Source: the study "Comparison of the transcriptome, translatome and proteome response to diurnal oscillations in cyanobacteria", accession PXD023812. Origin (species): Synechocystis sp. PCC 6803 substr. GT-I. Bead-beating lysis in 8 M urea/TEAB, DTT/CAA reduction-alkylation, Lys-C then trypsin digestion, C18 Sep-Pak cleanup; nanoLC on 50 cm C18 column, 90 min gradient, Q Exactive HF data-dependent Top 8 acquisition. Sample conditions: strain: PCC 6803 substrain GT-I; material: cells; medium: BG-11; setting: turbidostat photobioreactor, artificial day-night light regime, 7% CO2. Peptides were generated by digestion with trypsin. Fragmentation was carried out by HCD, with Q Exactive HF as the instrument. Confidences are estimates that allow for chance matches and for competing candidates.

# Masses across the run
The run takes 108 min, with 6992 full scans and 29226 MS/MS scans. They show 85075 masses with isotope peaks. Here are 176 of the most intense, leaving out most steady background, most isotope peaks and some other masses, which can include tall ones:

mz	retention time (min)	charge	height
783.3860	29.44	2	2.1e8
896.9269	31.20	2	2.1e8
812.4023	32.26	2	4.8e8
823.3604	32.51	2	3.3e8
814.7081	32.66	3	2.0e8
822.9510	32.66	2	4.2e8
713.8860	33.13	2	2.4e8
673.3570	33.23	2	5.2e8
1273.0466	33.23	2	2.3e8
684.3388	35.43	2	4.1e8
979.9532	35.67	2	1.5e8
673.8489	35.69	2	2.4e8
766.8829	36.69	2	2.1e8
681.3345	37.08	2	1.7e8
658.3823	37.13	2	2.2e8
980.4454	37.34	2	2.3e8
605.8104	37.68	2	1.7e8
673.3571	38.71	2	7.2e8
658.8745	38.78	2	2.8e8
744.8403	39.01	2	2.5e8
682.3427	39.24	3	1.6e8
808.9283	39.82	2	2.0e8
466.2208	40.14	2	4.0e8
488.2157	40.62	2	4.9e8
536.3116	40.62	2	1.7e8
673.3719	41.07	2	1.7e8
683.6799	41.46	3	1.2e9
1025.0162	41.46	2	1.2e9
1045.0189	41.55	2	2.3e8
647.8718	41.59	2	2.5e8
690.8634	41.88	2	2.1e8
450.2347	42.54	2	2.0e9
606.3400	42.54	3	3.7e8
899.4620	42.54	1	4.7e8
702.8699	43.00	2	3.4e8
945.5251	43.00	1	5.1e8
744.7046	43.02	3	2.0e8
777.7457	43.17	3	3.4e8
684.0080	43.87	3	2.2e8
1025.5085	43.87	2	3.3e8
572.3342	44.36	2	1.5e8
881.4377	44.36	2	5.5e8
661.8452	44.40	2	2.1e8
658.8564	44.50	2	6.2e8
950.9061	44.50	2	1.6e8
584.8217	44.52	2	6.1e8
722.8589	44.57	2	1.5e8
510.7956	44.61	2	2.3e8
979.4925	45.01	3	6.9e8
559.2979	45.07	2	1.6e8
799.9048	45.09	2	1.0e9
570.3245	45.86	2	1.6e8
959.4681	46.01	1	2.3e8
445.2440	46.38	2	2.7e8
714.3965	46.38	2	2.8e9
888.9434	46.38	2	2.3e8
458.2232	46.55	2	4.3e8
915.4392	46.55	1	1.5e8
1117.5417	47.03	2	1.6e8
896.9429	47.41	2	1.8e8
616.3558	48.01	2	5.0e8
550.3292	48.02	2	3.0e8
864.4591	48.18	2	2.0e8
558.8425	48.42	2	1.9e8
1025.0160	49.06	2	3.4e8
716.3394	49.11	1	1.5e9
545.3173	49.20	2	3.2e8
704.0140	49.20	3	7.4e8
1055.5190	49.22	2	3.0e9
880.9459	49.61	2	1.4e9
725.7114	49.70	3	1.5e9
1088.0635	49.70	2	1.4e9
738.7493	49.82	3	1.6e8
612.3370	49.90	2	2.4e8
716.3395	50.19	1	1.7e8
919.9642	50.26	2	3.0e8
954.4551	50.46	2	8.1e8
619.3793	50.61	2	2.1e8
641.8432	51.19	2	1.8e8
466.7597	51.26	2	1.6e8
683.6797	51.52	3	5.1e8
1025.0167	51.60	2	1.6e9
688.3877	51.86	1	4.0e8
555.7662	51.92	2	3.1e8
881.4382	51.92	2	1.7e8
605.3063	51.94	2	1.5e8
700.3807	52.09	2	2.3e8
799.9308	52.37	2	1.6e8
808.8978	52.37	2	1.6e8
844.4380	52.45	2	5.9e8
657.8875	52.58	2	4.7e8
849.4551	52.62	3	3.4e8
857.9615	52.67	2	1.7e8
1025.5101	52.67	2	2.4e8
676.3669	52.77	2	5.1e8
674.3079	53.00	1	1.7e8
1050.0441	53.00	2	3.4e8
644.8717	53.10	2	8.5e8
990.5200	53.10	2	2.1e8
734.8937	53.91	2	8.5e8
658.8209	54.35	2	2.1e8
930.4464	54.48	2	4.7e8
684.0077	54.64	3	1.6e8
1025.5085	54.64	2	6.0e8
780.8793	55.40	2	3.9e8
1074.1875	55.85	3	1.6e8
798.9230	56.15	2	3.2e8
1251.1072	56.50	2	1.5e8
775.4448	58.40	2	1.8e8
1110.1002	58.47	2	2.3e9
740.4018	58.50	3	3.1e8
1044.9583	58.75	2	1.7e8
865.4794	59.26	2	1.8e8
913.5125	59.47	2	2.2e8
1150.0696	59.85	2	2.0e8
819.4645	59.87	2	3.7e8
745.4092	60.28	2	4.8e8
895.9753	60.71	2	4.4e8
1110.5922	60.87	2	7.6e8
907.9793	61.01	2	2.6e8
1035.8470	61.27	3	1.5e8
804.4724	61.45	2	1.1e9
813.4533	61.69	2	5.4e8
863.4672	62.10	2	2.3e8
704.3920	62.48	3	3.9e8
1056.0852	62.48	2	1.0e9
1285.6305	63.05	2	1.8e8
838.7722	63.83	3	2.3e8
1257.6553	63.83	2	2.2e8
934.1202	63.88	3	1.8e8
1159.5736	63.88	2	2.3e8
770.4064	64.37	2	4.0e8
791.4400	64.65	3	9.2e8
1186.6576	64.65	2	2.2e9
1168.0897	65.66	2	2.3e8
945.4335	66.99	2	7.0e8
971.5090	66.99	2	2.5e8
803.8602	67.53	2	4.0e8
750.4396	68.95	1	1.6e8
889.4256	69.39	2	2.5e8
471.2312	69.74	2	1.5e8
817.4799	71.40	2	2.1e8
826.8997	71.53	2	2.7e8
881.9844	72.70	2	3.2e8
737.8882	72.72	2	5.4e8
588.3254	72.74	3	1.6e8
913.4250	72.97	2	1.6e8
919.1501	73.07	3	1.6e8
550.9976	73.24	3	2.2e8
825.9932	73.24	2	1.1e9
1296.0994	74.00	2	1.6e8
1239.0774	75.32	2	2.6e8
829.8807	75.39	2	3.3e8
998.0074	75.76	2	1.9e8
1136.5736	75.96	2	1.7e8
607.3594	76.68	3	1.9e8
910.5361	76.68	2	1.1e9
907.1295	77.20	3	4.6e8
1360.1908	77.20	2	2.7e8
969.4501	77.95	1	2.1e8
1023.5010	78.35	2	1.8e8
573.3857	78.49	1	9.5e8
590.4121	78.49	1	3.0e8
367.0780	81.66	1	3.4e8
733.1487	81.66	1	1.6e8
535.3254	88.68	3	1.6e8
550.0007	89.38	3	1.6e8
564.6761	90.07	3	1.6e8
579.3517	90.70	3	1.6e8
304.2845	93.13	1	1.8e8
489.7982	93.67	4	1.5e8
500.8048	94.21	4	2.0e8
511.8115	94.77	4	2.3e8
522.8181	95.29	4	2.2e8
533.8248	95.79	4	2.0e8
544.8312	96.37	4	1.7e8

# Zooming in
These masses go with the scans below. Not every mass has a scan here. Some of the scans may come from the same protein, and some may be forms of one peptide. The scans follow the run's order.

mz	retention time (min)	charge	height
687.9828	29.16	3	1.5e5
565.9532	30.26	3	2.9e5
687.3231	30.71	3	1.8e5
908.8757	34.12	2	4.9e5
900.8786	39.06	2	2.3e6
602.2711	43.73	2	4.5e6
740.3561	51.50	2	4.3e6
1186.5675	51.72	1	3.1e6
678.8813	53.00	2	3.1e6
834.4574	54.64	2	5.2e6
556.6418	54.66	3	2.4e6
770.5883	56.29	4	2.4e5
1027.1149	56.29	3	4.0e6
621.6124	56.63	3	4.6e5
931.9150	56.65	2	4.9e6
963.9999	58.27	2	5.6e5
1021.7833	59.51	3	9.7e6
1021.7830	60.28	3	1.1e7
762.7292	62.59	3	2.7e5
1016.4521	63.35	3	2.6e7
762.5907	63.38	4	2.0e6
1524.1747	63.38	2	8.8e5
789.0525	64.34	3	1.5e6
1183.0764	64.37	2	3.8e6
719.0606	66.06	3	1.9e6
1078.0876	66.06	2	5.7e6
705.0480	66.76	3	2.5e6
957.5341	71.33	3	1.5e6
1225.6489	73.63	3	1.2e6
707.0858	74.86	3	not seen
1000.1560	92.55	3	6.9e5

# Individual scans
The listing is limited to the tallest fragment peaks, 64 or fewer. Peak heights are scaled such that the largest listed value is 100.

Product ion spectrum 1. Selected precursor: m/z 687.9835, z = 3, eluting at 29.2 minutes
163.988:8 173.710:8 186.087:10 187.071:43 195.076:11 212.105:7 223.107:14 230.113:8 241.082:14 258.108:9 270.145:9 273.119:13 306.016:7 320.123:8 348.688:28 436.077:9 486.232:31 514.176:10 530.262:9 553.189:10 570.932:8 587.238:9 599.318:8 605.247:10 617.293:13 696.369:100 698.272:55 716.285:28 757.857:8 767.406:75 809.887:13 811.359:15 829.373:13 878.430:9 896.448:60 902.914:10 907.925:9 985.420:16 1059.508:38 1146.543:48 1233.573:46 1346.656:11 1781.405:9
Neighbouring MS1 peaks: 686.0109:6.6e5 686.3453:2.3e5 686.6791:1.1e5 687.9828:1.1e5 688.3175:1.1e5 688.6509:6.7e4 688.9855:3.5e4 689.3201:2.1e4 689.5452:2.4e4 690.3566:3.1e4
Rank 1: QEGESGQISSYEAPIHSS(+27.99)K
Certainty: weak, 45%
Could also be: QEGESGQISSYEAPIHS(+27.99)SK (weak, 45%)
The fragments leave the site open.
Source protein: Large ribosomal subunit protein uL24 (rplX, P73309)
Peaks accounted for, taking the likeliest candidate: 186.087 -> int(GQ), 187.071 -> int(EG), 230.113 -> a2, 241.082 -> b2-NH3, 258.108 -> b2, 273.119 -> int(SGQ), 348.688 -> y6 2+, 486.232 -> y4, 514.176 -> b5-NH3, 530.262 -> y9 2+, 599.318 -> y5, 617.293 -> y11 2+, 696.369 -> y6, 698.272 -> b7-H2O, 716.285 -> b7, 757.857 -> y14-NH3 2+, 767.406 -> y7, 809.887 -> y15 2+, 811.359 -> b8-H2O, 829.373 -> b8, 878.430 -> y8-H2O, 896.448 -> y8, 902.914 -> y17 2+, 985.420 -> b10-H2O, 1059.508 -> y9, 1146.543 -> y10, 1233.573 -> y11, 1346.656 -> y12

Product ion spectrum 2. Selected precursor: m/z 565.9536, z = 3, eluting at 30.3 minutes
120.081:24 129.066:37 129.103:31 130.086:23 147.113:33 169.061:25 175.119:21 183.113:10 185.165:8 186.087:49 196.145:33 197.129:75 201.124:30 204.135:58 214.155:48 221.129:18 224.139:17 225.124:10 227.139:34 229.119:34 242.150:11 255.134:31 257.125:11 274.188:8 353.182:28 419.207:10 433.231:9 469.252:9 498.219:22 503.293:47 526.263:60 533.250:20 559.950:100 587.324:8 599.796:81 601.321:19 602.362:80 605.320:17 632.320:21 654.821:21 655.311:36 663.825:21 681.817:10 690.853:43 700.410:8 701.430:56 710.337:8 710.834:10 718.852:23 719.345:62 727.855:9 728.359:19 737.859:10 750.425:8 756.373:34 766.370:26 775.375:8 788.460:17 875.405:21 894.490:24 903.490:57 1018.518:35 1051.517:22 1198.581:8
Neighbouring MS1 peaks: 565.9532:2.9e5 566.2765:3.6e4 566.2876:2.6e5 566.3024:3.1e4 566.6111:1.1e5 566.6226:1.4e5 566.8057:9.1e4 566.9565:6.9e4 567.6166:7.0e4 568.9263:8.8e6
Rank 1: QIQQFGEDRYGGIGK
Certainty: very strong, 99%
Source protein: ATP-dependent 6-phosphofructokinase 1 (pfkA1, P72830)
Peaks accounted for: 120.081 -> F immonium, 129.103 -> y1-H2O, 130.086 -> y1-NH3, 147.113 -> y1, 204.135 -> y2, 214.155 -> a2, 224.139 -> b2-H2O, 225.124 -> b2-NH3, 242.150 -> b2, 257.125 -> int(QQ), 353.182 -> b3-NH3, 433.231 -> y8 2+, 526.263 -> y10 2+, 559.950 -> precursor-H2O 3+, 599.796 -> y11 2+, 654.821 -> y12-H2O 2+, 655.311 -> y12-NH3 2+, 663.825 -> y12 2+, 718.852 -> y13-H2O 2+, 719.345 -> y13-NH3 2+, 727.855 -> y13 2+, 737.859 -> b13-H2O 2+, 750.425 -> y7, 766.370 -> b14-H2O 2+, 775.375 -> b14 2+, 1051.517 -> y10, 1198.581 -> y11

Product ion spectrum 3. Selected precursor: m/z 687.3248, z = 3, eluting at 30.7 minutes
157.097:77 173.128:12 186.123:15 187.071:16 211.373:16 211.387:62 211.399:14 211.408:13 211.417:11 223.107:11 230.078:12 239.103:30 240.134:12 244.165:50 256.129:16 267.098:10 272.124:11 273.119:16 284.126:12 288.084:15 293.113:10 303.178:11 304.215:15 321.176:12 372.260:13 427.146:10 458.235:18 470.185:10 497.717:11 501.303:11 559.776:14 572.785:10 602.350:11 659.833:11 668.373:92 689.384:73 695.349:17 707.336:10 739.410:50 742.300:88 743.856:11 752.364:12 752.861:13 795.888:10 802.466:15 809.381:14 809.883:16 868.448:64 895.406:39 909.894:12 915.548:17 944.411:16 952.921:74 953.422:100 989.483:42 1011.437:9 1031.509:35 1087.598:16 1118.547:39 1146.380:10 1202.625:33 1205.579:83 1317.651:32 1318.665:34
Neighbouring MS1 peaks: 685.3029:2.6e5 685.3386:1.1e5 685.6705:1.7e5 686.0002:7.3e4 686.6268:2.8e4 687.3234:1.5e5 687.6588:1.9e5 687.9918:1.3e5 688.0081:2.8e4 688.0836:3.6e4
Rank 1: (+26.02)-QEGESGQISSYEAPIHSSK
Certainty: strong, 90%
Source protein: Large ribosomal subunit protein uL24 (rplX, P73309)
Peaks accounted for: 256.129 -> a2, 267.098 -> b2-NH3, 273.119 -> int(SGQ), 284.126 -> b2, 321.176 -> y3, 458.235 -> y4, 470.185 -> b4, 559.776 -> y10 2+, 659.833 -> y12 2+, 668.373 -> y6, 739.410 -> y7, 742.300 -> b7, 743.856 -> y14-NH3 2+, 752.364 -> y14 2+, 752.861 -> y14 2+ M+1, 795.888 -> y15 2+, 868.448 -> y8, 1011.437 -> b10-H2O, 1031.509 -> y9, 1118.547 -> y10, 1205.579 -> y11, 1318.665 -> y12

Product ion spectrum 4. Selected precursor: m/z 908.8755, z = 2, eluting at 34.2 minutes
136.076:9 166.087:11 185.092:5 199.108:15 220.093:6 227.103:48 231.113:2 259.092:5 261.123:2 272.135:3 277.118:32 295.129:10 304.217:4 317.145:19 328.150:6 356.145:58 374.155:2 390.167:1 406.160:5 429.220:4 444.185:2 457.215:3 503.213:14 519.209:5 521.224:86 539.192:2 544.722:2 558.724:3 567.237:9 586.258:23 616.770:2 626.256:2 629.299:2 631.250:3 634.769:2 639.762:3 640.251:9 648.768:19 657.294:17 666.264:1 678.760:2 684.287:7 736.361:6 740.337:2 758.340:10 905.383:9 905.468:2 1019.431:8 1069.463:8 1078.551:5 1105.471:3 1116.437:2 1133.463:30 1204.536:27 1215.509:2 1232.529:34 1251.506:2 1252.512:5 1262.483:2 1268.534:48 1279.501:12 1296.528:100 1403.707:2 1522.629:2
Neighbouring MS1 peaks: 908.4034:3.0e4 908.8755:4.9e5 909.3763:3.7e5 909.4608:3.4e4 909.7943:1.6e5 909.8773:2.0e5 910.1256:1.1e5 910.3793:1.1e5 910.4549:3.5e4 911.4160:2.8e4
Rank 1: RDNAEATM(+15.99)NNYPEEF
Certainty: very strong, 99%
Source protein: Single-stranded DNA-binding protein 1 (ssb, Q55499)
Peaks accounted for: 136.076 -> Y immonium, 166.087 -> y1, 199.108 -> int(PE-CO), 227.103 -> int(PE), 259.092 -> int(EE), 261.123 -> int(YP), 272.135 -> b2, 277.118 -> y2-H2O, 295.129 -> y2, 356.145 -> int(PEE), 390.167 -> int(YPE), 406.160 -> y3-H2O, 429.220 -> a4, 444.185 -> b8-H2O 2+, 457.215 -> b4, 503.213 -> y4-H2O, 519.209 -> int(YPEE), 521.224 -> y4, 539.192 -> int(M(+15.99)NNY), 558.724 -> b10-NH3 2+, 567.237 -> b10 2+, 586.258 -> b5, 629.299 -> a6, 639.762 -> b11-H2O 2+, 640.251 -> b11-NH3 2+, 648.768 -> b11 2+, 657.294 -> b6, 684.287 -> y5, 740.337 -> b7-H2O, 758.340 -> b7, 905.383 -> b8, 1019.431 -> b9, 1069.463 -> b10-CH4SO, 1105.471 -> a10, 1116.437 -> b10-NH3, 1133.463 -> b10, 1232.529 -> b11-CH4SO, 1268.534 -> a11, 1279.501 -> b11-NH3, 1296.528 -> b11, 1522.629 -> b13

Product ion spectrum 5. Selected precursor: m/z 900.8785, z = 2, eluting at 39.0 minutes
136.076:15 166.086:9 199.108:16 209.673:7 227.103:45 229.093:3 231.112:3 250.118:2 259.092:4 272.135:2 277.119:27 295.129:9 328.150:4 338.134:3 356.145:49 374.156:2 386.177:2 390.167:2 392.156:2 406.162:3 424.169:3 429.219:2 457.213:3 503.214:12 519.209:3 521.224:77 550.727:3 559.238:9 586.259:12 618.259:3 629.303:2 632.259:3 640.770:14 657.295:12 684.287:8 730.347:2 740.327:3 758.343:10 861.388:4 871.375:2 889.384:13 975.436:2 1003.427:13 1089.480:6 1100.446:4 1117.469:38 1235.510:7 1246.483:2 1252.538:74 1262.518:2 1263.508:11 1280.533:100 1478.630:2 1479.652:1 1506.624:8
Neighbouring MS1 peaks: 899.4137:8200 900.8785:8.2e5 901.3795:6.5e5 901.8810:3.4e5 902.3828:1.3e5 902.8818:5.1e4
Against scan 4, this peptide measures about 15.99 Da lighter. Recurring here: that scan's b4, b5, b6, b7, y1, y2, y4 and y5. Shifted by that mass, divided by the ion's charge: scan 4's b8 to 889.384, b9 to 1003.427, b10 to 1117.469, b10 2+ to 559.238, b11 to 1280.533.
Rank 1: RDNAEATMNNYPEEF
Certainty: very strong, 99%
Source protein: Single-stranded DNA-binding protein 1 (ssb, Q55499)
Peaks accounted for: 136.076 -> Y immonium, 166.086 -> y1, 199.108 -> int(PE-CO), 227.103 -> int(PE), 229.093 -> int(NN), 259.092 -> int(EE), 272.135 -> b2, 277.119 -> y2-H2O, 295.129 -> y2, 338.134 -> int(PEE-H2O), 356.145 -> int(PEE), 386.177 -> b3, 390.167 -> int(YPE), 392.156 -> int(NNY), 406.162 -> y3-H2O, 424.169 -> y3, 429.219 -> a4, 457.213 -> b4, 503.214 -> y4-H2O, 519.209 -> int(YPEE), 521.224 -> y4, 550.727 -> b10-NH3 2+, 559.238 -> b10 2+, 586.259 -> b5, 629.303 -> a6, 632.259 -> b11-NH3 2+, 640.770 -> b11 2+, 657.295 -> b6, 684.287 -> y5, 730.347 -> a7, 740.327 -> b7-H2O, 758.343 -> b7, 861.388 -> a8, 871.375 -> b8-H2O, 889.384 -> b8, 975.436 -> a9, 1003.427 -> b9, 1089.480 -> a10, 1100.446 -> b10-NH3, 1117.469 -> b10, 1252.538 -> a11, 1262.518 -> b11-H2O, 1263.508 -> b11-NH3, 1280.533 -> b11, 1478.630 -> a13, 1506.624 -> b13

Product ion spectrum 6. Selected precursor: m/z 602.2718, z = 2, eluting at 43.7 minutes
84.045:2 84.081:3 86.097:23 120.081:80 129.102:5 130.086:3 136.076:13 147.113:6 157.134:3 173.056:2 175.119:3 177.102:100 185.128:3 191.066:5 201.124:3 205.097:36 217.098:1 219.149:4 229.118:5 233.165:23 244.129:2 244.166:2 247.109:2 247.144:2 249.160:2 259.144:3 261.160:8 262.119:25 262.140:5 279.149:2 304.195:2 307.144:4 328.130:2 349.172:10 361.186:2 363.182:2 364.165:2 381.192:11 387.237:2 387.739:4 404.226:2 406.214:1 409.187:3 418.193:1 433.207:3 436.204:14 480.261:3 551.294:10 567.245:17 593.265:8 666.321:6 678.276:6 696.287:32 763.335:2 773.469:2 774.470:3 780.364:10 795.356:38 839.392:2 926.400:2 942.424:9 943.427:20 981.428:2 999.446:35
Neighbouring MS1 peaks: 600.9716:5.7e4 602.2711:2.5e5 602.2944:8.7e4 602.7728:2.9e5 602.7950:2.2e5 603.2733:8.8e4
Rank 1: GFGFVEMSSDK
Certainty: very strong, 99%
Source protein: RNA-binding protein (ssr1480, P73557)
Peaks accounted for: 84.045 -> E-H2O immonium, 84.081 -> K-NH3 immonium, 120.081 -> F immonium, 129.102 -> y1-H2O, 130.086 -> y1-NH3, 147.113 -> y1, 177.102 -> a2, 201.124 -> int(VE-CO), 205.097 -> b2, 219.149 -> int(FV-CO), 229.118 -> int(VE), 244.129 -> y2-H2O, 247.144 -> int(FV), 262.119 -> b3, 262.140 -> y2, 349.172 -> y3, 381.192 -> a4, 409.187 -> b4, 418.193 -> y4-H2O, 433.207 -> int(GFVE), 436.204 -> y4, 567.245 -> y5, 593.265 -> precursor-H2O 2+, 678.276 -> y6-H2O, 696.287 -> y6, 795.356 -> y7, 942.424 -> y8, 981.428 -> y9-H2O, 999.446 -> y9

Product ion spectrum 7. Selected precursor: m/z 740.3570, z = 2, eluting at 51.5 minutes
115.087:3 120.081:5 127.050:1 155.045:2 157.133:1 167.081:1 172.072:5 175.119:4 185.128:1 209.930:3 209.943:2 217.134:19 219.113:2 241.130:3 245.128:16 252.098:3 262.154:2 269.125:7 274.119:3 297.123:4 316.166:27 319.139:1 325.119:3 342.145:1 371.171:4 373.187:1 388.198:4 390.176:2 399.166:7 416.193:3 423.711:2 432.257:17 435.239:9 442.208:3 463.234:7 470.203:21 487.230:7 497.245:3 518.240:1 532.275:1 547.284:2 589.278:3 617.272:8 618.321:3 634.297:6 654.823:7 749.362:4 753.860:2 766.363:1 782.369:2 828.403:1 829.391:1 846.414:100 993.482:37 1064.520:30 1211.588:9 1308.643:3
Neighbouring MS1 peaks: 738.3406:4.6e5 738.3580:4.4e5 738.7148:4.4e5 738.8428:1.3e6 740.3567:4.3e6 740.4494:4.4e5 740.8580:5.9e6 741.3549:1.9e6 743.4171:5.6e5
Rank 1: GNPFAFPMADGTVR
Certainty: very strong, 99%
Source protein: ATP-dependent 6-phosphofructokinase 1 (pfkA1, P72830)
Peaks accounted for: 120.081 -> F immonium, 155.045 -> b2-NH3, 172.072 -> b2, 175.119 -> y1, 217.134 -> int(PF-CO), 219.113 -> int(FA), 241.130 -> a3, 245.128 -> int(PF), 252.098 -> b3-NH3, 269.125 -> b3, 316.166 -> int(PFA), 388.198 -> a4, 399.166 -> b4-NH3, 416.193 -> b4, 423.711 -> y8 2+, 432.257 -> y4, 463.234 -> int(PFAF), 470.203 -> b5-NH3, 487.230 -> b5, 497.245 -> y9 2+, 547.284 -> y5, 617.272 -> b6-NH3, 618.321 -> y6, 634.297 -> b6, 654.823 -> y12 2+, 749.362 -> y7, 828.403 -> y8-H2O, 829.391 -> y8-NH3, 846.414 -> y8, 993.482 -> y9, 1064.520 -> y10, 1211.588 -> y11, 1308.643 -> y12

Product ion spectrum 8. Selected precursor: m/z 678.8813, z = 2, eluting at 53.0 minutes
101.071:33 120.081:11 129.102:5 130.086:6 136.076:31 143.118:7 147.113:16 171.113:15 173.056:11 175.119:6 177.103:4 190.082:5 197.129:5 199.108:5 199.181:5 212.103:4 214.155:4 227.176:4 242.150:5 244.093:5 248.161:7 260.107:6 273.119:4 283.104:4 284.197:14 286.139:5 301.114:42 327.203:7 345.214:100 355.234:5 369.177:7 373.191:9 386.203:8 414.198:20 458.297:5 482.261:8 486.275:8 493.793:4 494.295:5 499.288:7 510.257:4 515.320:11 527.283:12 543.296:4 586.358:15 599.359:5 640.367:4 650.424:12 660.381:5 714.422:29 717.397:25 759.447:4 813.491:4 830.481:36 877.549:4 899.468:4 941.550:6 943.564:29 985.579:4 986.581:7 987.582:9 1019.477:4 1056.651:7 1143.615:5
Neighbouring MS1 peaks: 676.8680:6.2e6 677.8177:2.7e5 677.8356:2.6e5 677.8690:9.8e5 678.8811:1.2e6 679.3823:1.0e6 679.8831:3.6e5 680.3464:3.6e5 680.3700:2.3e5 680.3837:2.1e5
Rank 1: GDQLLIMAGIPTK
Certainty: very strong, 99%
Source protein: Pyruvate kinase 1 (pyk1, Q55863)
Peaks accounted for: 101.071 -> Q immonium, 129.102 -> y1-H2O, 130.086 -> y1-NH3, 143.118 -> int(GI-CO), 147.113 -> y1, 171.113 -> int(GI), 173.056 -> b2, 199.108 -> int(PT), 199.181 -> int(LL-CO), 214.155 -> int(QL-CO), 227.176 -> int(LL), 242.150 -> int(QL), 244.093 -> int(DQ), 248.161 -> y2, 260.107 -> int(MAG), 273.119 -> a3, 283.104 -> b3-H2O, 301.114 -> b3, 327.203 -> y3-H2O, 345.214 -> y3, 355.234 -> int(QLL), 373.191 -> int(IMAG), 386.203 -> a4, 414.198 -> b4, 458.297 -> y4, 499.288 -> a5, 510.257 -> b5-NH3, 515.320 -> y5, 527.283 -> b5, 586.358 -> y6, 640.367 -> b6, 717.397 -> y7, 830.481 -> y8, 899.468 -> b9, 943.564 -> y9, 1056.651 -> y10

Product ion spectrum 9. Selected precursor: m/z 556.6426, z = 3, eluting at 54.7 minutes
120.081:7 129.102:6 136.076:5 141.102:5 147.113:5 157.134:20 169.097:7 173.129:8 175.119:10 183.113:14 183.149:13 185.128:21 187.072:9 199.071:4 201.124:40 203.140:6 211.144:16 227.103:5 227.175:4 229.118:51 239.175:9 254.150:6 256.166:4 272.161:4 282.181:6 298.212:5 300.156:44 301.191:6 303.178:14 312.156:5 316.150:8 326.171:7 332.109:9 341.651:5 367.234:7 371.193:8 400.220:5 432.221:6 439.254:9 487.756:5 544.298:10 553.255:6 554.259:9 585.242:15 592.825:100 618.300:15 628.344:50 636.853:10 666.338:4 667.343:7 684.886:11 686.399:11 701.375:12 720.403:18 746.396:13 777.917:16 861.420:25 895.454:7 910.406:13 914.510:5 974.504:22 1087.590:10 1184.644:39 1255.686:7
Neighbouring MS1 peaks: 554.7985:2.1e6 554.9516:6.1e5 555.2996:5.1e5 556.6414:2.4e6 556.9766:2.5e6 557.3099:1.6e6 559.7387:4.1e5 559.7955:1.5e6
Rank 1: LDALAPLLDKWEQR
Certainty: very strong, 99%
Source protein: N5-carboxyaminoimidazole ribonucleotide synthase (purK, P74724)
Peaks accounted for: 141.102 -> int(AP-CO), 157.134 -> int(AL-CO), 169.097 -> int(AP), 175.119 -> y1, 183.149 -> int(PL-CO), 185.128 -> int(AL), 187.072 -> int(DA), 201.124 -> a2, 211.144 -> int(PL), 227.175 -> int(LL), 229.118 -> b2, 256.166 -> int(ALA), 272.161 -> a3, 282.181 -> int(LAP), 300.156 -> b3, 303.178 -> y2, 371.193 -> int(DALA), 432.221 -> y3, 439.254 -> int(PLLD), 487.756 -> y7 2+, 544.298 -> y8 2+, 592.825 -> y9 2+, 618.300 -> y4, 628.344 -> y10 2+, 684.886 -> y11 2+, 720.403 -> y12 2+, 746.396 -> y5, 777.917 -> y13 2+, 861.420 -> y6, 974.504 -> y7, 1087.590 -> y8, 1184.644 -> y9, 1255.686 -> y10

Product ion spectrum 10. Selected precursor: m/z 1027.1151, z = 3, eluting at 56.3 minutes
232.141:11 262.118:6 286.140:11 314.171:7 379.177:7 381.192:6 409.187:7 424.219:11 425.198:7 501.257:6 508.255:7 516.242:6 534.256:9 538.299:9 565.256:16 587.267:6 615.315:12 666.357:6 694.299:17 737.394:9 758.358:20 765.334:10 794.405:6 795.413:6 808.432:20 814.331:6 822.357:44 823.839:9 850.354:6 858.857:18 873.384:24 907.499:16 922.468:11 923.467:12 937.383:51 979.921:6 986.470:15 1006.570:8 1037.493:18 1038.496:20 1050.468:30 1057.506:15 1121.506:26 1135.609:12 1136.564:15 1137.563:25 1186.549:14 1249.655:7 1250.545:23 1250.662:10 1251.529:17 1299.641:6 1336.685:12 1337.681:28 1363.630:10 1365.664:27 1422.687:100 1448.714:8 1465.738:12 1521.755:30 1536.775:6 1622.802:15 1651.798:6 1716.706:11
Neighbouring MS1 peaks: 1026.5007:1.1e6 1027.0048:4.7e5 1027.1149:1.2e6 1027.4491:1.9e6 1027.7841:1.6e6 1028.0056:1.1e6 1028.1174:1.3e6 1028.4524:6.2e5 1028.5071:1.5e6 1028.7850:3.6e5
Rank 1: GFGFVEM(+15.99)SSDKEEDAAIEALDGAEWM(+15.99)GR
Certainty: very strong, 99%
Source protein: RNA-binding protein (ssr1480, P73557)
Peaks accounted for: 232.141 -> y2, 262.118 -> b3, 286.140 -> int(LDG), 314.171 -> int(AIE), 379.177 -> y3, 381.192 -> a4, 409.187 -> b4, 501.257 -> y4-CH4SO, 508.255 -> b5, 565.256 -> y4, 694.299 -> y5, 758.358 -> y7-CH4SO, 765.334 -> y6, 814.331 -> b15-H2O 2+, 822.357 -> y7, 858.857 -> b16 2+, 873.384 -> y8-CH4SO, 937.383 -> y8, 979.921 -> b18 2+, 986.470 -> y9-CH4SO, 1050.468 -> y9, 1057.506 -> y10-CH4SO, 1121.506 -> y10, 1186.549 -> y11-CH4SO, 1250.545 -> y11, 1299.641 -> y12-CH4SO, 1363.630 -> y12, 1716.706 -> b16

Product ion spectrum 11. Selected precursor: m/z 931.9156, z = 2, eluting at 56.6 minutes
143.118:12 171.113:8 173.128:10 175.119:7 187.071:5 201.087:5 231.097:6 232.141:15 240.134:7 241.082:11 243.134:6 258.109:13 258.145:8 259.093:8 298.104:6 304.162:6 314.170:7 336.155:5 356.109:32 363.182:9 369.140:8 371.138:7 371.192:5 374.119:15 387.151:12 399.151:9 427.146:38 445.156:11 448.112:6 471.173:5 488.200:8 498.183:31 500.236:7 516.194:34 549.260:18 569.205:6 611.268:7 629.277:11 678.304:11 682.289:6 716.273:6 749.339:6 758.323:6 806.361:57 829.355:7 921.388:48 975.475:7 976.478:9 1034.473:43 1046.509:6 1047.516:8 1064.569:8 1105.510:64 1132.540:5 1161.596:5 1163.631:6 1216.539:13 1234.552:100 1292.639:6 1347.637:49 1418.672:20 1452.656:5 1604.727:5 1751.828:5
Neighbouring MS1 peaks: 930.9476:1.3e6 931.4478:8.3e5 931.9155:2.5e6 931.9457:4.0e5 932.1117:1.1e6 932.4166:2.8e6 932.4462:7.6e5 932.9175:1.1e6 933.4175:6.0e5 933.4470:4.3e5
Rank 1: EEDAAIEALDGAEWMGR
Certainty: very strong, 99%
Source protein: RNA-binding protein (ssr1480, P73557)
Peaks accounted for: 175.119 -> y1, 187.071 -> int(DA), 201.087 -> int(EA), 231.097 -> a2, 232.141 -> y2, 241.082 -> b2-H2O, 243.134 -> int(IE), 258.109 -> int(DAA), 259.093 -> b2, 314.170 -> int(AIE), 356.109 -> b3-H2O, 363.182 -> y3, 371.192 -> int(DAAI), 374.119 -> b3, 387.151 -> int(EDAA), 427.146 -> b4-H2O, 445.156 -> b4, 488.200 -> a5, 498.183 -> b5-H2O, 516.194 -> b5, 549.260 -> y4, 611.268 -> b6-H2O, 629.277 -> b6, 678.304 -> y5, 749.339 -> y6, 758.323 -> b7, 806.361 -> y7, 829.355 -> b8, 921.388 -> y8, 1034.473 -> y9, 1105.510 -> y10, 1216.539 -> y11-H2O, 1234.552 -> y11, 1347.637 -> y12, 1418.672 -> y13, 1604.727 -> y15

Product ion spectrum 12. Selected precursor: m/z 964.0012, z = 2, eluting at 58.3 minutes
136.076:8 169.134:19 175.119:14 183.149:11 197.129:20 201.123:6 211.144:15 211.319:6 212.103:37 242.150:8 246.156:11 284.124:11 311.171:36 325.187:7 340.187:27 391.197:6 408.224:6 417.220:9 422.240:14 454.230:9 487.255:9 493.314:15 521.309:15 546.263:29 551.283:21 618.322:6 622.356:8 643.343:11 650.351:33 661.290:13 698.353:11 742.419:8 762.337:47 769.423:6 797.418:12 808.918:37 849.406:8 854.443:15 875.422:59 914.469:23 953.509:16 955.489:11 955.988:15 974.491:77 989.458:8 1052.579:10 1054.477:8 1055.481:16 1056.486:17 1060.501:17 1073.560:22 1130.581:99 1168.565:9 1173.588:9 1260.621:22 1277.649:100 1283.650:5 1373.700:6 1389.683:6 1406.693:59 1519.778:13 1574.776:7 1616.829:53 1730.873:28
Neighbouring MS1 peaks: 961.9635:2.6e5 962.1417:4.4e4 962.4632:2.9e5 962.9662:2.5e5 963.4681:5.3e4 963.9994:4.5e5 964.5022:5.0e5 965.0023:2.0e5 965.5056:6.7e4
Rank 1: VPNPLEFGVVITDENQR
Certainty: very strong, 99%
Source protein: Mannose-1-phosphate guanyltransferase (sll1496, P74589)
Peaks accounted for: 169.134 -> a2, 175.119 -> y1, 183.149 -> int(PL-CO), 197.129 -> b2, 211.144 -> int(PL), 212.103 -> int(PN), 311.171 -> b3, 325.187 -> int(NPL), 340.187 -> int(PLE), 391.197 -> b4-NH3, 408.224 -> b4, 417.220 -> y3, 422.240 -> int(PNPL), 454.230 -> int(NPLE), 487.255 -> int(PLEF), 493.314 -> a5, 521.309 -> b5, 546.263 -> y4, 551.283 -> int(PNPLE), 622.356 -> a6, 643.343 -> int(PLEFGV), 650.351 -> b6, 661.290 -> y5, 698.353 -> int(PNPLEF), 762.337 -> y6, 769.423 -> a7, 797.418 -> b7, 808.918 -> y14 2+, 854.443 -> b8, 875.422 -> y7, 914.469 -> y16 2+, 953.509 -> b9, 955.489 -> precursor-NH3 2+, 955.988 -> precursor-NH3 2+ M+1, 974.491 -> y8, 1052.579 -> b10, 1073.560 -> y9, 1130.581 -> y10, 1260.621 -> y11-NH3, 1277.649 -> y11, 1406.693 -> y12, 1519.778 -> y13, 1616.829 -> y14, 1730.873 -> y15

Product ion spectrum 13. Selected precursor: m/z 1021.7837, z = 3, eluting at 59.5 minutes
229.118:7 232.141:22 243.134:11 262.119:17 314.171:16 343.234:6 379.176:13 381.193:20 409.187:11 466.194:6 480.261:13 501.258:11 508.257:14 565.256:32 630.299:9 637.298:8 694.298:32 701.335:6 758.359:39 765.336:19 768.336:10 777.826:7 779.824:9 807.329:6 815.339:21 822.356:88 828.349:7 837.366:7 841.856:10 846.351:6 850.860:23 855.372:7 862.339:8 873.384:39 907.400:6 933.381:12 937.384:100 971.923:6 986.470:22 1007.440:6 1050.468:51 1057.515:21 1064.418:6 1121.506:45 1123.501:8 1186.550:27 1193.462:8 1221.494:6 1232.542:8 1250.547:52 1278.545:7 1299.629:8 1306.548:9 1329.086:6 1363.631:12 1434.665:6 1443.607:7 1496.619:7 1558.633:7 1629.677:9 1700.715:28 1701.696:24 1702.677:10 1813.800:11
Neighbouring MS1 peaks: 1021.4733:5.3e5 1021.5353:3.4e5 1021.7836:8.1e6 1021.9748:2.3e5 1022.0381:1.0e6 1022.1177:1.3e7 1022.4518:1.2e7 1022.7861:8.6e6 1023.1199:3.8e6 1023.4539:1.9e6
Relative to scan 10, this peptide measures about 15.99 Da lighter. The peaks in common include scan 10's y5, y6, y7, y8, y9, y10, y11 and y12. Moved by the same mass, divided by the ion's charge: that scan's b16 to 1700.715, b16 2+ to 850.860, b18 2+ to 971.923.
Rank 1: GFGFVEMSSDKEEDAAIEALDGAEWM(+15.99)GR
Certainty: very strong, 99%
Source protein: RNA-binding protein (ssr1480, P73557)
Peaks accounted for: 229.118 -> int(VE), 232.141 -> y2, 243.134 -> int(IE), 262.119 -> b3, 314.171 -> int(AIE), 379.176 -> y3, 381.193 -> a4, 409.187 -> b4, 480.261 -> a5, 501.258 -> y4-CH4SO, 508.257 -> b5, 565.256 -> y4, 630.299 -> y5-CH4SO, 637.298 -> b6, 694.298 -> y5, 701.335 -> y6-CH4SO, 758.359 -> y7-CH4SO, 765.336 -> y6, 768.336 -> b7, 779.824 -> b14 2+, 815.339 -> b15 2+, 822.356 -> y7, 837.366 -> b8-H2O, 841.856 -> b16-H2O 2+, 850.860 -> b16 2+, 855.372 -> b8, 873.384 -> y8-CH4SO, 907.400 -> b17 2+, 937.384 -> y8, 971.923 -> b18 2+, 986.470 -> y9-CH4SO, 1007.440 -> b19 2+, 1050.468 -> y9, 1121.506 -> y10, 1186.550 -> y11-CH4SO, 1232.542 -> y11-H2O, 1250.547 -> y11, 1278.545 -> y23 2+, 1299.629 -> y12-CH4SO, 1363.631 -> y12, 1434.665 -> y13, 1443.607 -> b13, 1558.633 -> b14, 1629.677 -> b15, 1700.715 -> b16, 1813.800 -> b17

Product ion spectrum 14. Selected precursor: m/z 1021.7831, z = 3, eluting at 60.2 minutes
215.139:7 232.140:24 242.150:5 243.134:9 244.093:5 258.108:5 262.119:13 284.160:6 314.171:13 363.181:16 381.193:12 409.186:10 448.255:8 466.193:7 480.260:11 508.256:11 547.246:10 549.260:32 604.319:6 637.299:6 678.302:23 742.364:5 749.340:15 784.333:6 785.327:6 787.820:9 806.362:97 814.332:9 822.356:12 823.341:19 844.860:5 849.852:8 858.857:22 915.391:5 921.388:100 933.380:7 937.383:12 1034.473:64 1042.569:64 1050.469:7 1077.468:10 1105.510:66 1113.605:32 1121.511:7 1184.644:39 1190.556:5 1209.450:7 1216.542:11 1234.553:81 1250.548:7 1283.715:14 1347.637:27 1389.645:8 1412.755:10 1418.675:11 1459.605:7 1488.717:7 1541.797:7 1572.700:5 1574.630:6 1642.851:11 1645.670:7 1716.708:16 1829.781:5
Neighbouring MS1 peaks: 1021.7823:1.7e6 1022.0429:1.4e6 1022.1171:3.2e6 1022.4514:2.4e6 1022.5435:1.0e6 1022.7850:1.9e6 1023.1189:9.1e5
Same precursor as scan 13. A modification may sit on another residue here, which would move the fragments between the two sites. Recurring here: scan 13's b3, b4, b5, b6 and y2.
Rank 1: GFGFVEM(+15.99)SSDKEEDAAIEALDGAEWMGR
Certainty: very strong, 99%
Source protein: RNA-binding protein (ssr1480, P73557)
Peaks accounted for: 215.139 -> int(IE-CO), 232.140 -> y2, 243.134 -> int(IE), 244.093 -> int(DGA), 258.108 -> int(DAA), 262.119 -> b3, 314.171 -> int(AIE), 363.181 -> y3, 381.193 -> a4, 409.186 -> b4, 480.260 -> a5, 508.256 -> b5, 549.260 -> y4, 637.299 -> b6, 678.302 -> y5, 749.340 -> y6, 784.333 -> b7, 787.820 -> b14 2+, 806.362 -> y7, 814.332 -> b15-H2O 2+, 823.341 -> b15 2+, 849.852 -> b16-H2O 2+, 858.857 -> b16 2+, 915.391 -> b17 2+, 921.388 -> y8, 1034.473 -> y9, 1105.510 -> y10, 1216.542 -> y11-H2O, 1234.553 -> y11, 1347.637 -> y12, 1418.675 -> y13, 1459.605 -> b13, 1574.630 -> b14, 1645.670 -> b15, 1716.708 -> b16, 1829.781 -> b17

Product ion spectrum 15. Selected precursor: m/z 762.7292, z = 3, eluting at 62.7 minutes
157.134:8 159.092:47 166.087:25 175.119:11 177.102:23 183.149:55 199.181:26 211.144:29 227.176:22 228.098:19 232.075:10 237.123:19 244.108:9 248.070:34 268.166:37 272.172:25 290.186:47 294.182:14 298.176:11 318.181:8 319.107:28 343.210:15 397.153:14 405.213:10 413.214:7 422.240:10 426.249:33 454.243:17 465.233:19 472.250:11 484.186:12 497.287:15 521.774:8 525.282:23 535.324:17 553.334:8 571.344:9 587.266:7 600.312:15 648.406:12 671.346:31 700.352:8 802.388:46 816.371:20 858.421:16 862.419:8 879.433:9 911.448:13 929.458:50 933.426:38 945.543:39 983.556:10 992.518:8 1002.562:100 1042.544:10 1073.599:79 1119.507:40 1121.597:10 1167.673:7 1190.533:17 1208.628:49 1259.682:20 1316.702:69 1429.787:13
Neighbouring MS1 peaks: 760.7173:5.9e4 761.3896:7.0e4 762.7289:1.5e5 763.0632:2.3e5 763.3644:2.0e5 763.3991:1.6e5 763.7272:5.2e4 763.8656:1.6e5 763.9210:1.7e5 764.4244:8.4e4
Rank 1: LTTVGVIGGGQLAWMMAQEAPR
Certainty: very strong, 99%
Source protein: N5-carboxyaminoimidazole ribonucleotide synthase (purK, P74724)
Peaks accounted for: 159.092 -> W immonium, 175.119 -> y1, 272.172 -> y2, 298.176 -> b3-H2O, 343.210 -> y3, 454.243 -> y4-H2O, 472.250 -> y4, 553.334 -> b6-H2O, 571.344 -> b6, 587.266 -> y10-NH3 2+, 600.312 -> y5, 671.346 -> y6, 802.388 -> y7, 858.421 -> y16 2+, 933.426 -> y8, 983.556 -> b11, 1119.507 -> y9, 1167.673 -> b13

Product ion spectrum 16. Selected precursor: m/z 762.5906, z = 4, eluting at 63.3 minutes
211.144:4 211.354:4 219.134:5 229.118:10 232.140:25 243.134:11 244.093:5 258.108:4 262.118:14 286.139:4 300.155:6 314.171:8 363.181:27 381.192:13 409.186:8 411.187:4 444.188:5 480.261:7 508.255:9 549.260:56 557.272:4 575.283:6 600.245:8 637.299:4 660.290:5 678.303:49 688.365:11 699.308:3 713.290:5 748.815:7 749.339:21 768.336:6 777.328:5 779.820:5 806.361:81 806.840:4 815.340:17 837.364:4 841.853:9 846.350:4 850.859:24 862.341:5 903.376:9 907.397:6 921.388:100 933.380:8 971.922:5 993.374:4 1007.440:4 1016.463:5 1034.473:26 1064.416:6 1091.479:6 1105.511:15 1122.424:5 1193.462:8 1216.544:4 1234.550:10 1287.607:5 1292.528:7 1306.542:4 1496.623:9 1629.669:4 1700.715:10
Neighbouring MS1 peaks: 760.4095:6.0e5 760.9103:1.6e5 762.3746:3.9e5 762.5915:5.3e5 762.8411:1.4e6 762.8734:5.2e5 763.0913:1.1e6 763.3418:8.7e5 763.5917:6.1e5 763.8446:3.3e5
Compared with scan 14, the neutral mass is about 15.99 Da lighter. The peaks in common include that scan's y4, y5, y6, y7, y8, y9, y10 and y11. Moved by the same mass, divided by the ion's charge: that scan's b7 to 768.336, b14 2+ to 779.820, b15 to 1629.669, b15 2+ to 815.340, b16 to 1700.715.
Rank 1: GFGFVEMSSDKEEDAAIEALDGAEWMGR
Certainty: very strong, 99%
Source protein: RNA-binding protein (ssr1480, P73557)
Peaks accounted for: 229.118 -> int(VE), 232.140 -> y2, 243.134 -> int(IE), 244.093 -> int(DGA), 258.108 -> int(DAA), 262.118 -> b3, 286.139 -> int(LDG), 300.155 -> int(ALD), 314.171 -> int(AIE), 363.181 -> y3, 381.192 -> a4, 409.186 -> b4, 444.188 -> int(GAEW), 480.261 -> a5, 508.255 -> b5, 549.260 -> y4, 637.299 -> b6, 660.290 -> y5-H2O, 678.303 -> y5, 749.339 -> y6, 768.336 -> b7, 779.820 -> b14 2+, 806.361 -> y7, 815.340 -> b15 2+, 837.364 -> b8-H2O, 841.853 -> b16-H2O 2+, 850.859 -> b16 2+, 903.376 -> y8-H2O, 907.397 -> b17 2+, 921.388 -> y8, 971.922 -> b18 2+, 1007.440 -> b19 2+, 1016.463 -> y9-H2O, 1034.473 -> y9, 1105.511 -> y10, 1216.544 -> y11-H2O, 1234.550 -> y11, 1629.669 -> b15, 1700.715 -> b16

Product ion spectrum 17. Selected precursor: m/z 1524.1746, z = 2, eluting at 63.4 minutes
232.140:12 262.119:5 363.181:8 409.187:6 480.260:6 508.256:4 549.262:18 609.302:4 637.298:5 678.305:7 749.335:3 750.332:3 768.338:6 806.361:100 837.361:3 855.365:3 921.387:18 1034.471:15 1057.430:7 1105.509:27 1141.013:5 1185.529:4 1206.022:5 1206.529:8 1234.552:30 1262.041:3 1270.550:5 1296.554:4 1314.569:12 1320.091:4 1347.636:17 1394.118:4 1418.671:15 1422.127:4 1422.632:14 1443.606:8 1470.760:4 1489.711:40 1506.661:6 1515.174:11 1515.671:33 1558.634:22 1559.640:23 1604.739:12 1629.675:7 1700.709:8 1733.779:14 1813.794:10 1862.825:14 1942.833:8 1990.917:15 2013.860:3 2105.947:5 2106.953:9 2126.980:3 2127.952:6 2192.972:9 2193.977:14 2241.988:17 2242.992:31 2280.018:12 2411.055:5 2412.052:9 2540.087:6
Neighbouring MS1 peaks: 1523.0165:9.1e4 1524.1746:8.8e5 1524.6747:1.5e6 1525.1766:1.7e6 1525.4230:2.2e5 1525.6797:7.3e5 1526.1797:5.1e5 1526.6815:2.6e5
Same neutral mass as scan 16, at another charge and at about the same time. The peaks in common include that scan's y4, y5, y6, y7, y8, y9, y10 and y11.
Rank 1: GFGFVEMSSDKEEDAAIEALDGAEWMGR
Certainty: very strong, 99%
Source protein: RNA-binding protein (ssr1480, P73557)
Peaks accounted for: 232.140 -> y2, 262.119 -> b3, 363.181 -> y3, 409.187 -> b4, 480.260 -> a5, 508.256 -> b5, 549.262 -> y4, 609.302 -> a6, 637.298 -> b6, 678.305 -> y5, 749.335 -> y6, 750.332 -> b7-H2O, 768.338 -> b7, 806.361 -> y7, 837.361 -> b8-H2O, 855.365 -> b8, 921.387 -> y8, 1034.471 -> y9, 1057.430 -> b10, 1105.509 -> y10, 1185.529 -> b11, 1206.022 -> y22 2+, 1206.529 -> y22 2+ M+1, 1234.552 -> y11, 1262.041 -> y23-NH3 2+, 1270.550 -> y23 2+, 1296.554 -> b12-H2O, 1314.569 -> b12, 1320.091 -> y24 2+, 1347.636 -> y12, 1418.671 -> y13, 1422.127 -> y26 2+, 1422.632 -> y26 2+ M+1, 1443.606 -> b13, 1489.711 -> y14, 1515.174 -> precursor-H2O 2+, 1515.671 -> precursor-NH3 2+, 1558.634 -> b14, 1559.640 -> b14 M+1, 1604.739 -> y15, 1629.675 -> b15, 1700.709 -> b16, 1733.779 -> y16, 1813.794 -> b17, 1862.825 -> y17, 1942.833 -> b18, 1990.917 -> y18, 2013.860 -> b19, 2105.947 -> y19, 2106.953 -> y19 M+1, 2192.972 -> y20, 2193.977 -> y20 M+1, 2241.988 -> b21, 2242.992 -> b21 M+1, 2280.018 -> y21, 2411.055 -> y22, 2412.052 -> y22 M+1, 2540.087 -> y23

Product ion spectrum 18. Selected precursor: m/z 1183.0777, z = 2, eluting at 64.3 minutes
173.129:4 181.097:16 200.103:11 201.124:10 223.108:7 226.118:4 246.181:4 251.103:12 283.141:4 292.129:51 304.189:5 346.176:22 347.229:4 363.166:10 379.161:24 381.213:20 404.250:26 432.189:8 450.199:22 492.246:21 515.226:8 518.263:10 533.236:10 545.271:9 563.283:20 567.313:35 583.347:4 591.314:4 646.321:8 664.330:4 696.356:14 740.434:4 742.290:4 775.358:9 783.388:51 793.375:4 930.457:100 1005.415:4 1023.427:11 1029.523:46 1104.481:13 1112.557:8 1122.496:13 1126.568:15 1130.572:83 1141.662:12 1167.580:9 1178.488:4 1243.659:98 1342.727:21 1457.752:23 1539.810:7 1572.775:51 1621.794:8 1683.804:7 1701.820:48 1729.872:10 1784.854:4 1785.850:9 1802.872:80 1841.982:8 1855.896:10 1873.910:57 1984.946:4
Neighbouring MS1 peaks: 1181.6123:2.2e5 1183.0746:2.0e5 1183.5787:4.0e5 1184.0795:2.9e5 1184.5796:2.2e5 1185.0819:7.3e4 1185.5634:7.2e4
Rank 1: LSYQATEDDVLTVFSEYGTVK
Certainty: very strong, 99%
Source protein: RNA-binding protein (ssr1480, P73557)
Peaks accounted for: 173.129 -> a2, 200.103 -> int(QA), 201.124 -> b2, 223.108 -> int(SY-CO), 246.181 -> y2, 251.103 -> int(SY), 292.129 -> int(YQ), 346.176 -> b3-H2O, 347.229 -> y3, 363.166 -> int(YQA), 379.161 -> int(SYQ), 404.250 -> y4, 450.199 -> int(SYQA), 492.246 -> b4, 545.271 -> b5-H2O, 563.283 -> b5, 567.313 -> y5, 646.321 -> b6-H2O, 664.330 -> b6, 696.356 -> y6, 775.358 -> b7-H2O, 783.388 -> y7, 793.375 -> b7, 930.457 -> y8, 1005.415 -> b9-H2O, 1023.427 -> b9, 1029.523 -> y9, 1104.481 -> b10-H2O, 1112.557 -> y10-H2O, 1122.496 -> b10, 1130.572 -> y10, 1243.659 -> y11, 1342.727 -> y12, 1457.752 -> y13, 1572.775 -> y14, 1683.804 -> y15-H2O, 1701.820 -> y15, 1784.854 -> y16-H2O, 1785.850 -> y16-NH3, 1802.872 -> y16, 1855.896 -> y17-H2O, 1873.910 -> y17, 1984.946 -> y18-NH3

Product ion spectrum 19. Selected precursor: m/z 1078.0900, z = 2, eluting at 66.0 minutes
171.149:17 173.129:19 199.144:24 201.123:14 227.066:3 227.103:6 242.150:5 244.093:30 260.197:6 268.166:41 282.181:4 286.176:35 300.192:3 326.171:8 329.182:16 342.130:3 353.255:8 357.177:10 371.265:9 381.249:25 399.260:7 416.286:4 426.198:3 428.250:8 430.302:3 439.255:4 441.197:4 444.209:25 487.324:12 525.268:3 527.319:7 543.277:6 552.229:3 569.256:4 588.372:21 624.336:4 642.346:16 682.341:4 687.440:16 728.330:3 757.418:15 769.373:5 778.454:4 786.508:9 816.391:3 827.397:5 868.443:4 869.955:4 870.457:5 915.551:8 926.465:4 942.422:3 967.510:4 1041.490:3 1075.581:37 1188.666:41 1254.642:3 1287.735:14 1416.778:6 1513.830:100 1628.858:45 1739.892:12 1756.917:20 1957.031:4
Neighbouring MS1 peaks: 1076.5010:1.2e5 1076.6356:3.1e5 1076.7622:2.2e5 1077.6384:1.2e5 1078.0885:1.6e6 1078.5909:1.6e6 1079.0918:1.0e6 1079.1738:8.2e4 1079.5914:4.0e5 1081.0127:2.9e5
Rank 1: VVSIQDPEVIC(+57.02)EVVTGGILK
Certainty: very strong, 99%
Source protein: Pyruvate kinase 1 (pyk1, Q55863)
Peaks accounted for: 171.149 -> a2, 173.129 -> int(SI-CO), 199.144 -> b2, 201.123 -> int(SI), 227.103 -> int(PE), 242.150 -> int(IQ), 244.093 -> int(QD), 260.197 -> y2, 268.166 -> b3-H2O, 282.181 -> int(VSI-H2O), 286.176 -> b3, 300.192 -> int(VSI), 326.171 -> int(PEV), 329.182 -> int(SIQ), 342.130 -> int(DPE), 357.177 -> int(IQD), 371.265 -> a4, 381.249 -> b4-H2O, 399.260 -> b4, 428.250 -> int(VSIQ), 430.302 -> y4, 439.255 -> int(PEVI), 441.197 -> int(DPEV), 444.209 -> int(SIQD), 487.324 -> y5, 527.319 -> b5, 588.372 -> y6, 624.336 -> b6-H2O, 642.346 -> b6, 687.440 -> y7, 728.330 -> int(PEVIC(+57.02)E), 757.418 -> y14 2+, 786.508 -> y8, 868.443 -> b8, 869.955 -> y16-H2O 2+, 870.457 -> y16-H2O 2+ M+1, 915.551 -> y9, 967.510 -> b9, 1075.581 -> y10, 1188.666 -> y11, 1287.735 -> y12, 1416.778 -> y13, 1513.830 -> y14, 1628.858 -> y15, 1739.892 -> y16-NH3, 1756.917 -> y16, 1957.031 -> y18

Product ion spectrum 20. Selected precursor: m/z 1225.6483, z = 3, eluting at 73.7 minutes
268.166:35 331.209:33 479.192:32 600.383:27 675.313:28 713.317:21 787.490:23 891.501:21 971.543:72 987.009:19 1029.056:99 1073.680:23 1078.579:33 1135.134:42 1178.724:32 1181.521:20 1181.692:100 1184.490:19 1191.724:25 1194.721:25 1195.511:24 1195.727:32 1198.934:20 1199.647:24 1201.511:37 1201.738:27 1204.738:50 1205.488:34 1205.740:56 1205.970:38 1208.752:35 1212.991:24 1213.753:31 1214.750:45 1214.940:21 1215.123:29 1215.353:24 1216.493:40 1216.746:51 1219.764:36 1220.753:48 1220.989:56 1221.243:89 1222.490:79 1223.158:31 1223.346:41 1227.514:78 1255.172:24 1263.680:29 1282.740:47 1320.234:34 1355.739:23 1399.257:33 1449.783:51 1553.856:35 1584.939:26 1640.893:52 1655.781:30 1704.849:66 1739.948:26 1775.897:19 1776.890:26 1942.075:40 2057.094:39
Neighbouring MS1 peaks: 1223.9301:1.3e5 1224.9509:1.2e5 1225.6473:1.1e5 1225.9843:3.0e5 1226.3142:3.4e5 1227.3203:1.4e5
Rank 1: VTNFDSITSALQELVN(+0.98)GNADAVINDRPVLLYAIK
Certainty: strong, 90%
Source protein: Glutamine-binding periplasmic protein/glutamine transport system permease protein (glnH/glnP, P73544)
Peaks accounted for: 971.543 -> y18 2+, 1029.056 -> y19 2+, 1078.579 -> y20 2+, 1135.134 -> y21 2+, 1199.647 -> y22 2+, 1255.172 -> y23-NH3 2+, 1263.680 -> y23 2+, 1320.234 -> y24 2+, 1355.739 -> y25 2+, 1399.257 -> y26 2+, 1449.783 -> y27 2+, 1584.939 -> y14, 1942.075 -> y18, 2057.094 -> y19

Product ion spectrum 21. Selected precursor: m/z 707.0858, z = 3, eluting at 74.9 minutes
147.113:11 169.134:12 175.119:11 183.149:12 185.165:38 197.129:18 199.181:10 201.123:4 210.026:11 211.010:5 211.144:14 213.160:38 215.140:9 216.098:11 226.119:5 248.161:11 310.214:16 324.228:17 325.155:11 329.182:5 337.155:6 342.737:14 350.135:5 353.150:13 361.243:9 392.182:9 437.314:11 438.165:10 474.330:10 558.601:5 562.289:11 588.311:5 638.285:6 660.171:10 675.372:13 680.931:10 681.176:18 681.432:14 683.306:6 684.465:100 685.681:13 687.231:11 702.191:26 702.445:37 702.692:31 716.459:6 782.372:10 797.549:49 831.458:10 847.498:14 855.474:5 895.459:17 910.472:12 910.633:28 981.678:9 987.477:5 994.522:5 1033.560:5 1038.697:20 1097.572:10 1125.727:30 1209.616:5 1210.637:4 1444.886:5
Rank 1: IVIDYAYGVSGAILPLLLTK
Certainty: very strong, 99%
Source protein: Mannose-1-phosphate guanyltransferase (sll1496, P74589)
Peaks accounted for: 147.113 -> y1, 183.149 -> int(LP-CO), 185.165 -> a2, 197.129 -> int(LT-H2O), 211.144 -> int(LP), 213.160 -> b2, 215.140 -> int(LT), 216.098 -> int(SGA), 248.161 -> y2, 324.228 -> int(ILP), 329.182 -> int(SGAI), 342.737 -> y6 2+, 350.135 -> int(DYA), 361.243 -> y3, 392.182 -> int(IDY), 437.314 -> int(ILPL), 474.330 -> y4, 675.372 -> b6, 684.465 -> y6, 797.549 -> y7, 895.459 -> b8, 910.633 -> y8, 981.678 -> y9, 994.522 -> b9, 1038.697 -> y10, 1125.727 -> y11, 1209.616 -> b12, 1444.886 -> y14

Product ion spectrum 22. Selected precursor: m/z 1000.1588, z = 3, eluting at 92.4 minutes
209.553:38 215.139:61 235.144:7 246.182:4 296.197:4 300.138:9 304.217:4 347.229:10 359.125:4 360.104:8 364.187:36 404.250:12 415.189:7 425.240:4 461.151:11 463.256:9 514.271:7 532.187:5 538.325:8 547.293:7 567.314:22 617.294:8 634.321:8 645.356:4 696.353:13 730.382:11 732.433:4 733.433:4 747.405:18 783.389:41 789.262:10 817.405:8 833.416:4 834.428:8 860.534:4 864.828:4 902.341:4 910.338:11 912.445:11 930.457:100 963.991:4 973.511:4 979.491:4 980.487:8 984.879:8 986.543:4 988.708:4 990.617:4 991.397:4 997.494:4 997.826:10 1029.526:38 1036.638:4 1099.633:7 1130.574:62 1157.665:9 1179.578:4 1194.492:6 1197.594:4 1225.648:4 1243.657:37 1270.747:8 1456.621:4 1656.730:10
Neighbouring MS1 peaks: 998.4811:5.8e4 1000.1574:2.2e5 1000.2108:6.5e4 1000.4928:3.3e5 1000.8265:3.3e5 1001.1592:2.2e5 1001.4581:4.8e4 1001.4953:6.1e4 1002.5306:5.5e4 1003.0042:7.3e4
Compared with scan 18, this peptide measures about 633.31 Da heavier. Recurring here: scan 18's y4, y5, y6, y7, y8, y9, y10 and y11. Shifted by that mass: scan 18's b9 to 1656.730 (b15 here).
Rank 1: SIYVGNLSYQATEDDVLTVFSEYGTVK
Certainty: very strong, 99%
Source protein: RNA-binding protein (ssr1480, P73557)
Peaks accounted for: 215.139 -> int(LT), 246.182 -> y2, 347.229 -> y3, 360.104 -> int(EDD), 364.187 -> b3, 404.250 -> y4, 461.151 -> int(TEDD), 463.256 -> b4, 567.314 -> y5, 617.294 -> b6-NH3, 634.321 -> b6, 696.353 -> y6, 730.382 -> b7-NH3, 747.405 -> b7, 783.389 -> y7, 817.405 -> b8-NH3, 912.445 -> y8-H2O, 930.457 -> y8, 979.491 -> b9-H2O, 997.494 -> b9, 1029.526 -> y9, 1130.574 -> y10, 1179.578 -> b11-NH3, 1225.648 -> y11-H2O, 1243.657 -> y11, 1656.730 -> b15

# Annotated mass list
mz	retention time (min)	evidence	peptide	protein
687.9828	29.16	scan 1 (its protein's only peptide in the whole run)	QEGESGQISSYEAPIHSS(+27.99)K (site uncertain)	rplX (rests on one peptide)
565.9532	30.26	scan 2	QIQQFGEDRYGGIGK	pfkA1
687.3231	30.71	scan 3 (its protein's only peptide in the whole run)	(+26.02)-QEGESGQISSYEAPIHSSK	rplX (rests on one peptide)
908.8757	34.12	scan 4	RDNAEATM(+15.99)NNYPEEF	ssb
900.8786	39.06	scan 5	RDNAEATMNNYPEEF	ssb
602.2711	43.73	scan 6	GFGFVEMSSDK	RNA-binding protein (P73557)
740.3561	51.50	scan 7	GNPFAFPMADGTVR	pfkA1
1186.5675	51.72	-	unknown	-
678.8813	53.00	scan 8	GDQLLIMAGIPTK	pyk1
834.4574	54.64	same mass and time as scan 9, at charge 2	LDALAPLLDKWEQR	purK
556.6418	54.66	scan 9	LDALAPLLDKWEQR	purK
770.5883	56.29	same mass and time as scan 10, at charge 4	GFGFVEM(+15.99)SSDKEEDAAIEALDGAEWM(+15.99)GR	RNA-binding protein (P73557)
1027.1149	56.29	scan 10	GFGFVEM(+15.99)SSDKEEDAAIEALDGAEWM(+15.99)GR	RNA-binding protein (P73557)
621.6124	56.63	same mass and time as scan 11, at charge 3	EEDAAIEALDGAEWMGR	RNA-binding protein (P73557)
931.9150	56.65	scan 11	EEDAAIEALDGAEWMGR	RNA-binding protein (P73557)
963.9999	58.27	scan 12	VPNPLEFGVVITDENQR	Mannose-1-phosphate guanyltransferase (P74589)
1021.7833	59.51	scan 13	GFGFVEMSSDKEEDAAIEALDGAEWM(+15.99)GR	RNA-binding protein (P73557)
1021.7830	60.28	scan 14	GFGFVEM(+15.99)SSDKEEDAAIEALDGAEWMGR	RNA-binding protein (P73557)
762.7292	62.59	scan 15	LTTVGVIGGGQLAWMMAQEAPR	purK
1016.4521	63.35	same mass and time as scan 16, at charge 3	GFGFVEMSSDKEEDAAIEALDGAEWMGR	RNA-binding protein (P73557)
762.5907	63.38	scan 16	GFGFVEMSSDKEEDAAIEALDGAEWMGR	RNA-binding protein (P73557)
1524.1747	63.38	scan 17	GFGFVEMSSDKEEDAAIEALDGAEWMGR	RNA-binding protein (P73557)
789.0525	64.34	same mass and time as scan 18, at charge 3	LSYQATEDDVLTVFSEYGTVK	RNA-binding protein (P73557)
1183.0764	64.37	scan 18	LSYQATEDDVLTVFSEYGTVK	RNA-binding protein (P73557)
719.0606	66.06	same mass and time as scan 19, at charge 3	VVSIQDPEVIC(+57.02)EVVTGGILK	pyk1
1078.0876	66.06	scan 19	VVSIQDPEVIC(+57.02)EVVTGGILK	pyk1
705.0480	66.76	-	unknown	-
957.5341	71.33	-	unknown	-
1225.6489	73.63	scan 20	VTNFDSITSALQELVN(+0.98)GNADAVINDRPVLLYAIK	glnH/glnP
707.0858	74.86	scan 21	IVIDYAYGVSGAILPLLLTK	Mannose-1-phosphate guanyltransferase (P74589)
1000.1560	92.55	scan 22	SIYVGNLSYQATEDDVLTVFSEYGTVK	RNA-binding protein (P73557)

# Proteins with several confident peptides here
- Scans 2 and 7: 2 peptides of ATP-dependent 6-phosphofructokinase 1 (pfkA1, P72830). These scans cover residues 80-93 and 249-263 of its 361 residues.
- Scans 6, 10, 11, 13, 14, 16, 17, 18 and 22: 5 peptides of RNA-binding protein (ssr1480, P73557). These scans cover residues 2-28 and 43-70 of its 83 residues.
- Scans 8 and 19: 2 peptides of Pyruvate kinase 1 (pyk1, Q55863). These scans cover residues 147-166 and 457-469 of its 483 residues.
- Scans 9 and 15: 2 peptides of N5-carboxyaminoimidazole ribonucleotide synthase (purK, P74724). These scans cover residues 5-26 and 96-109 of its 388 residues.
- Scans 12 and 21: 2 peptides of Mannose-1-phosphate guanyltransferase (sll1496, P74589). These scans cover residues 135-151 and 554-573 of its 843 residues.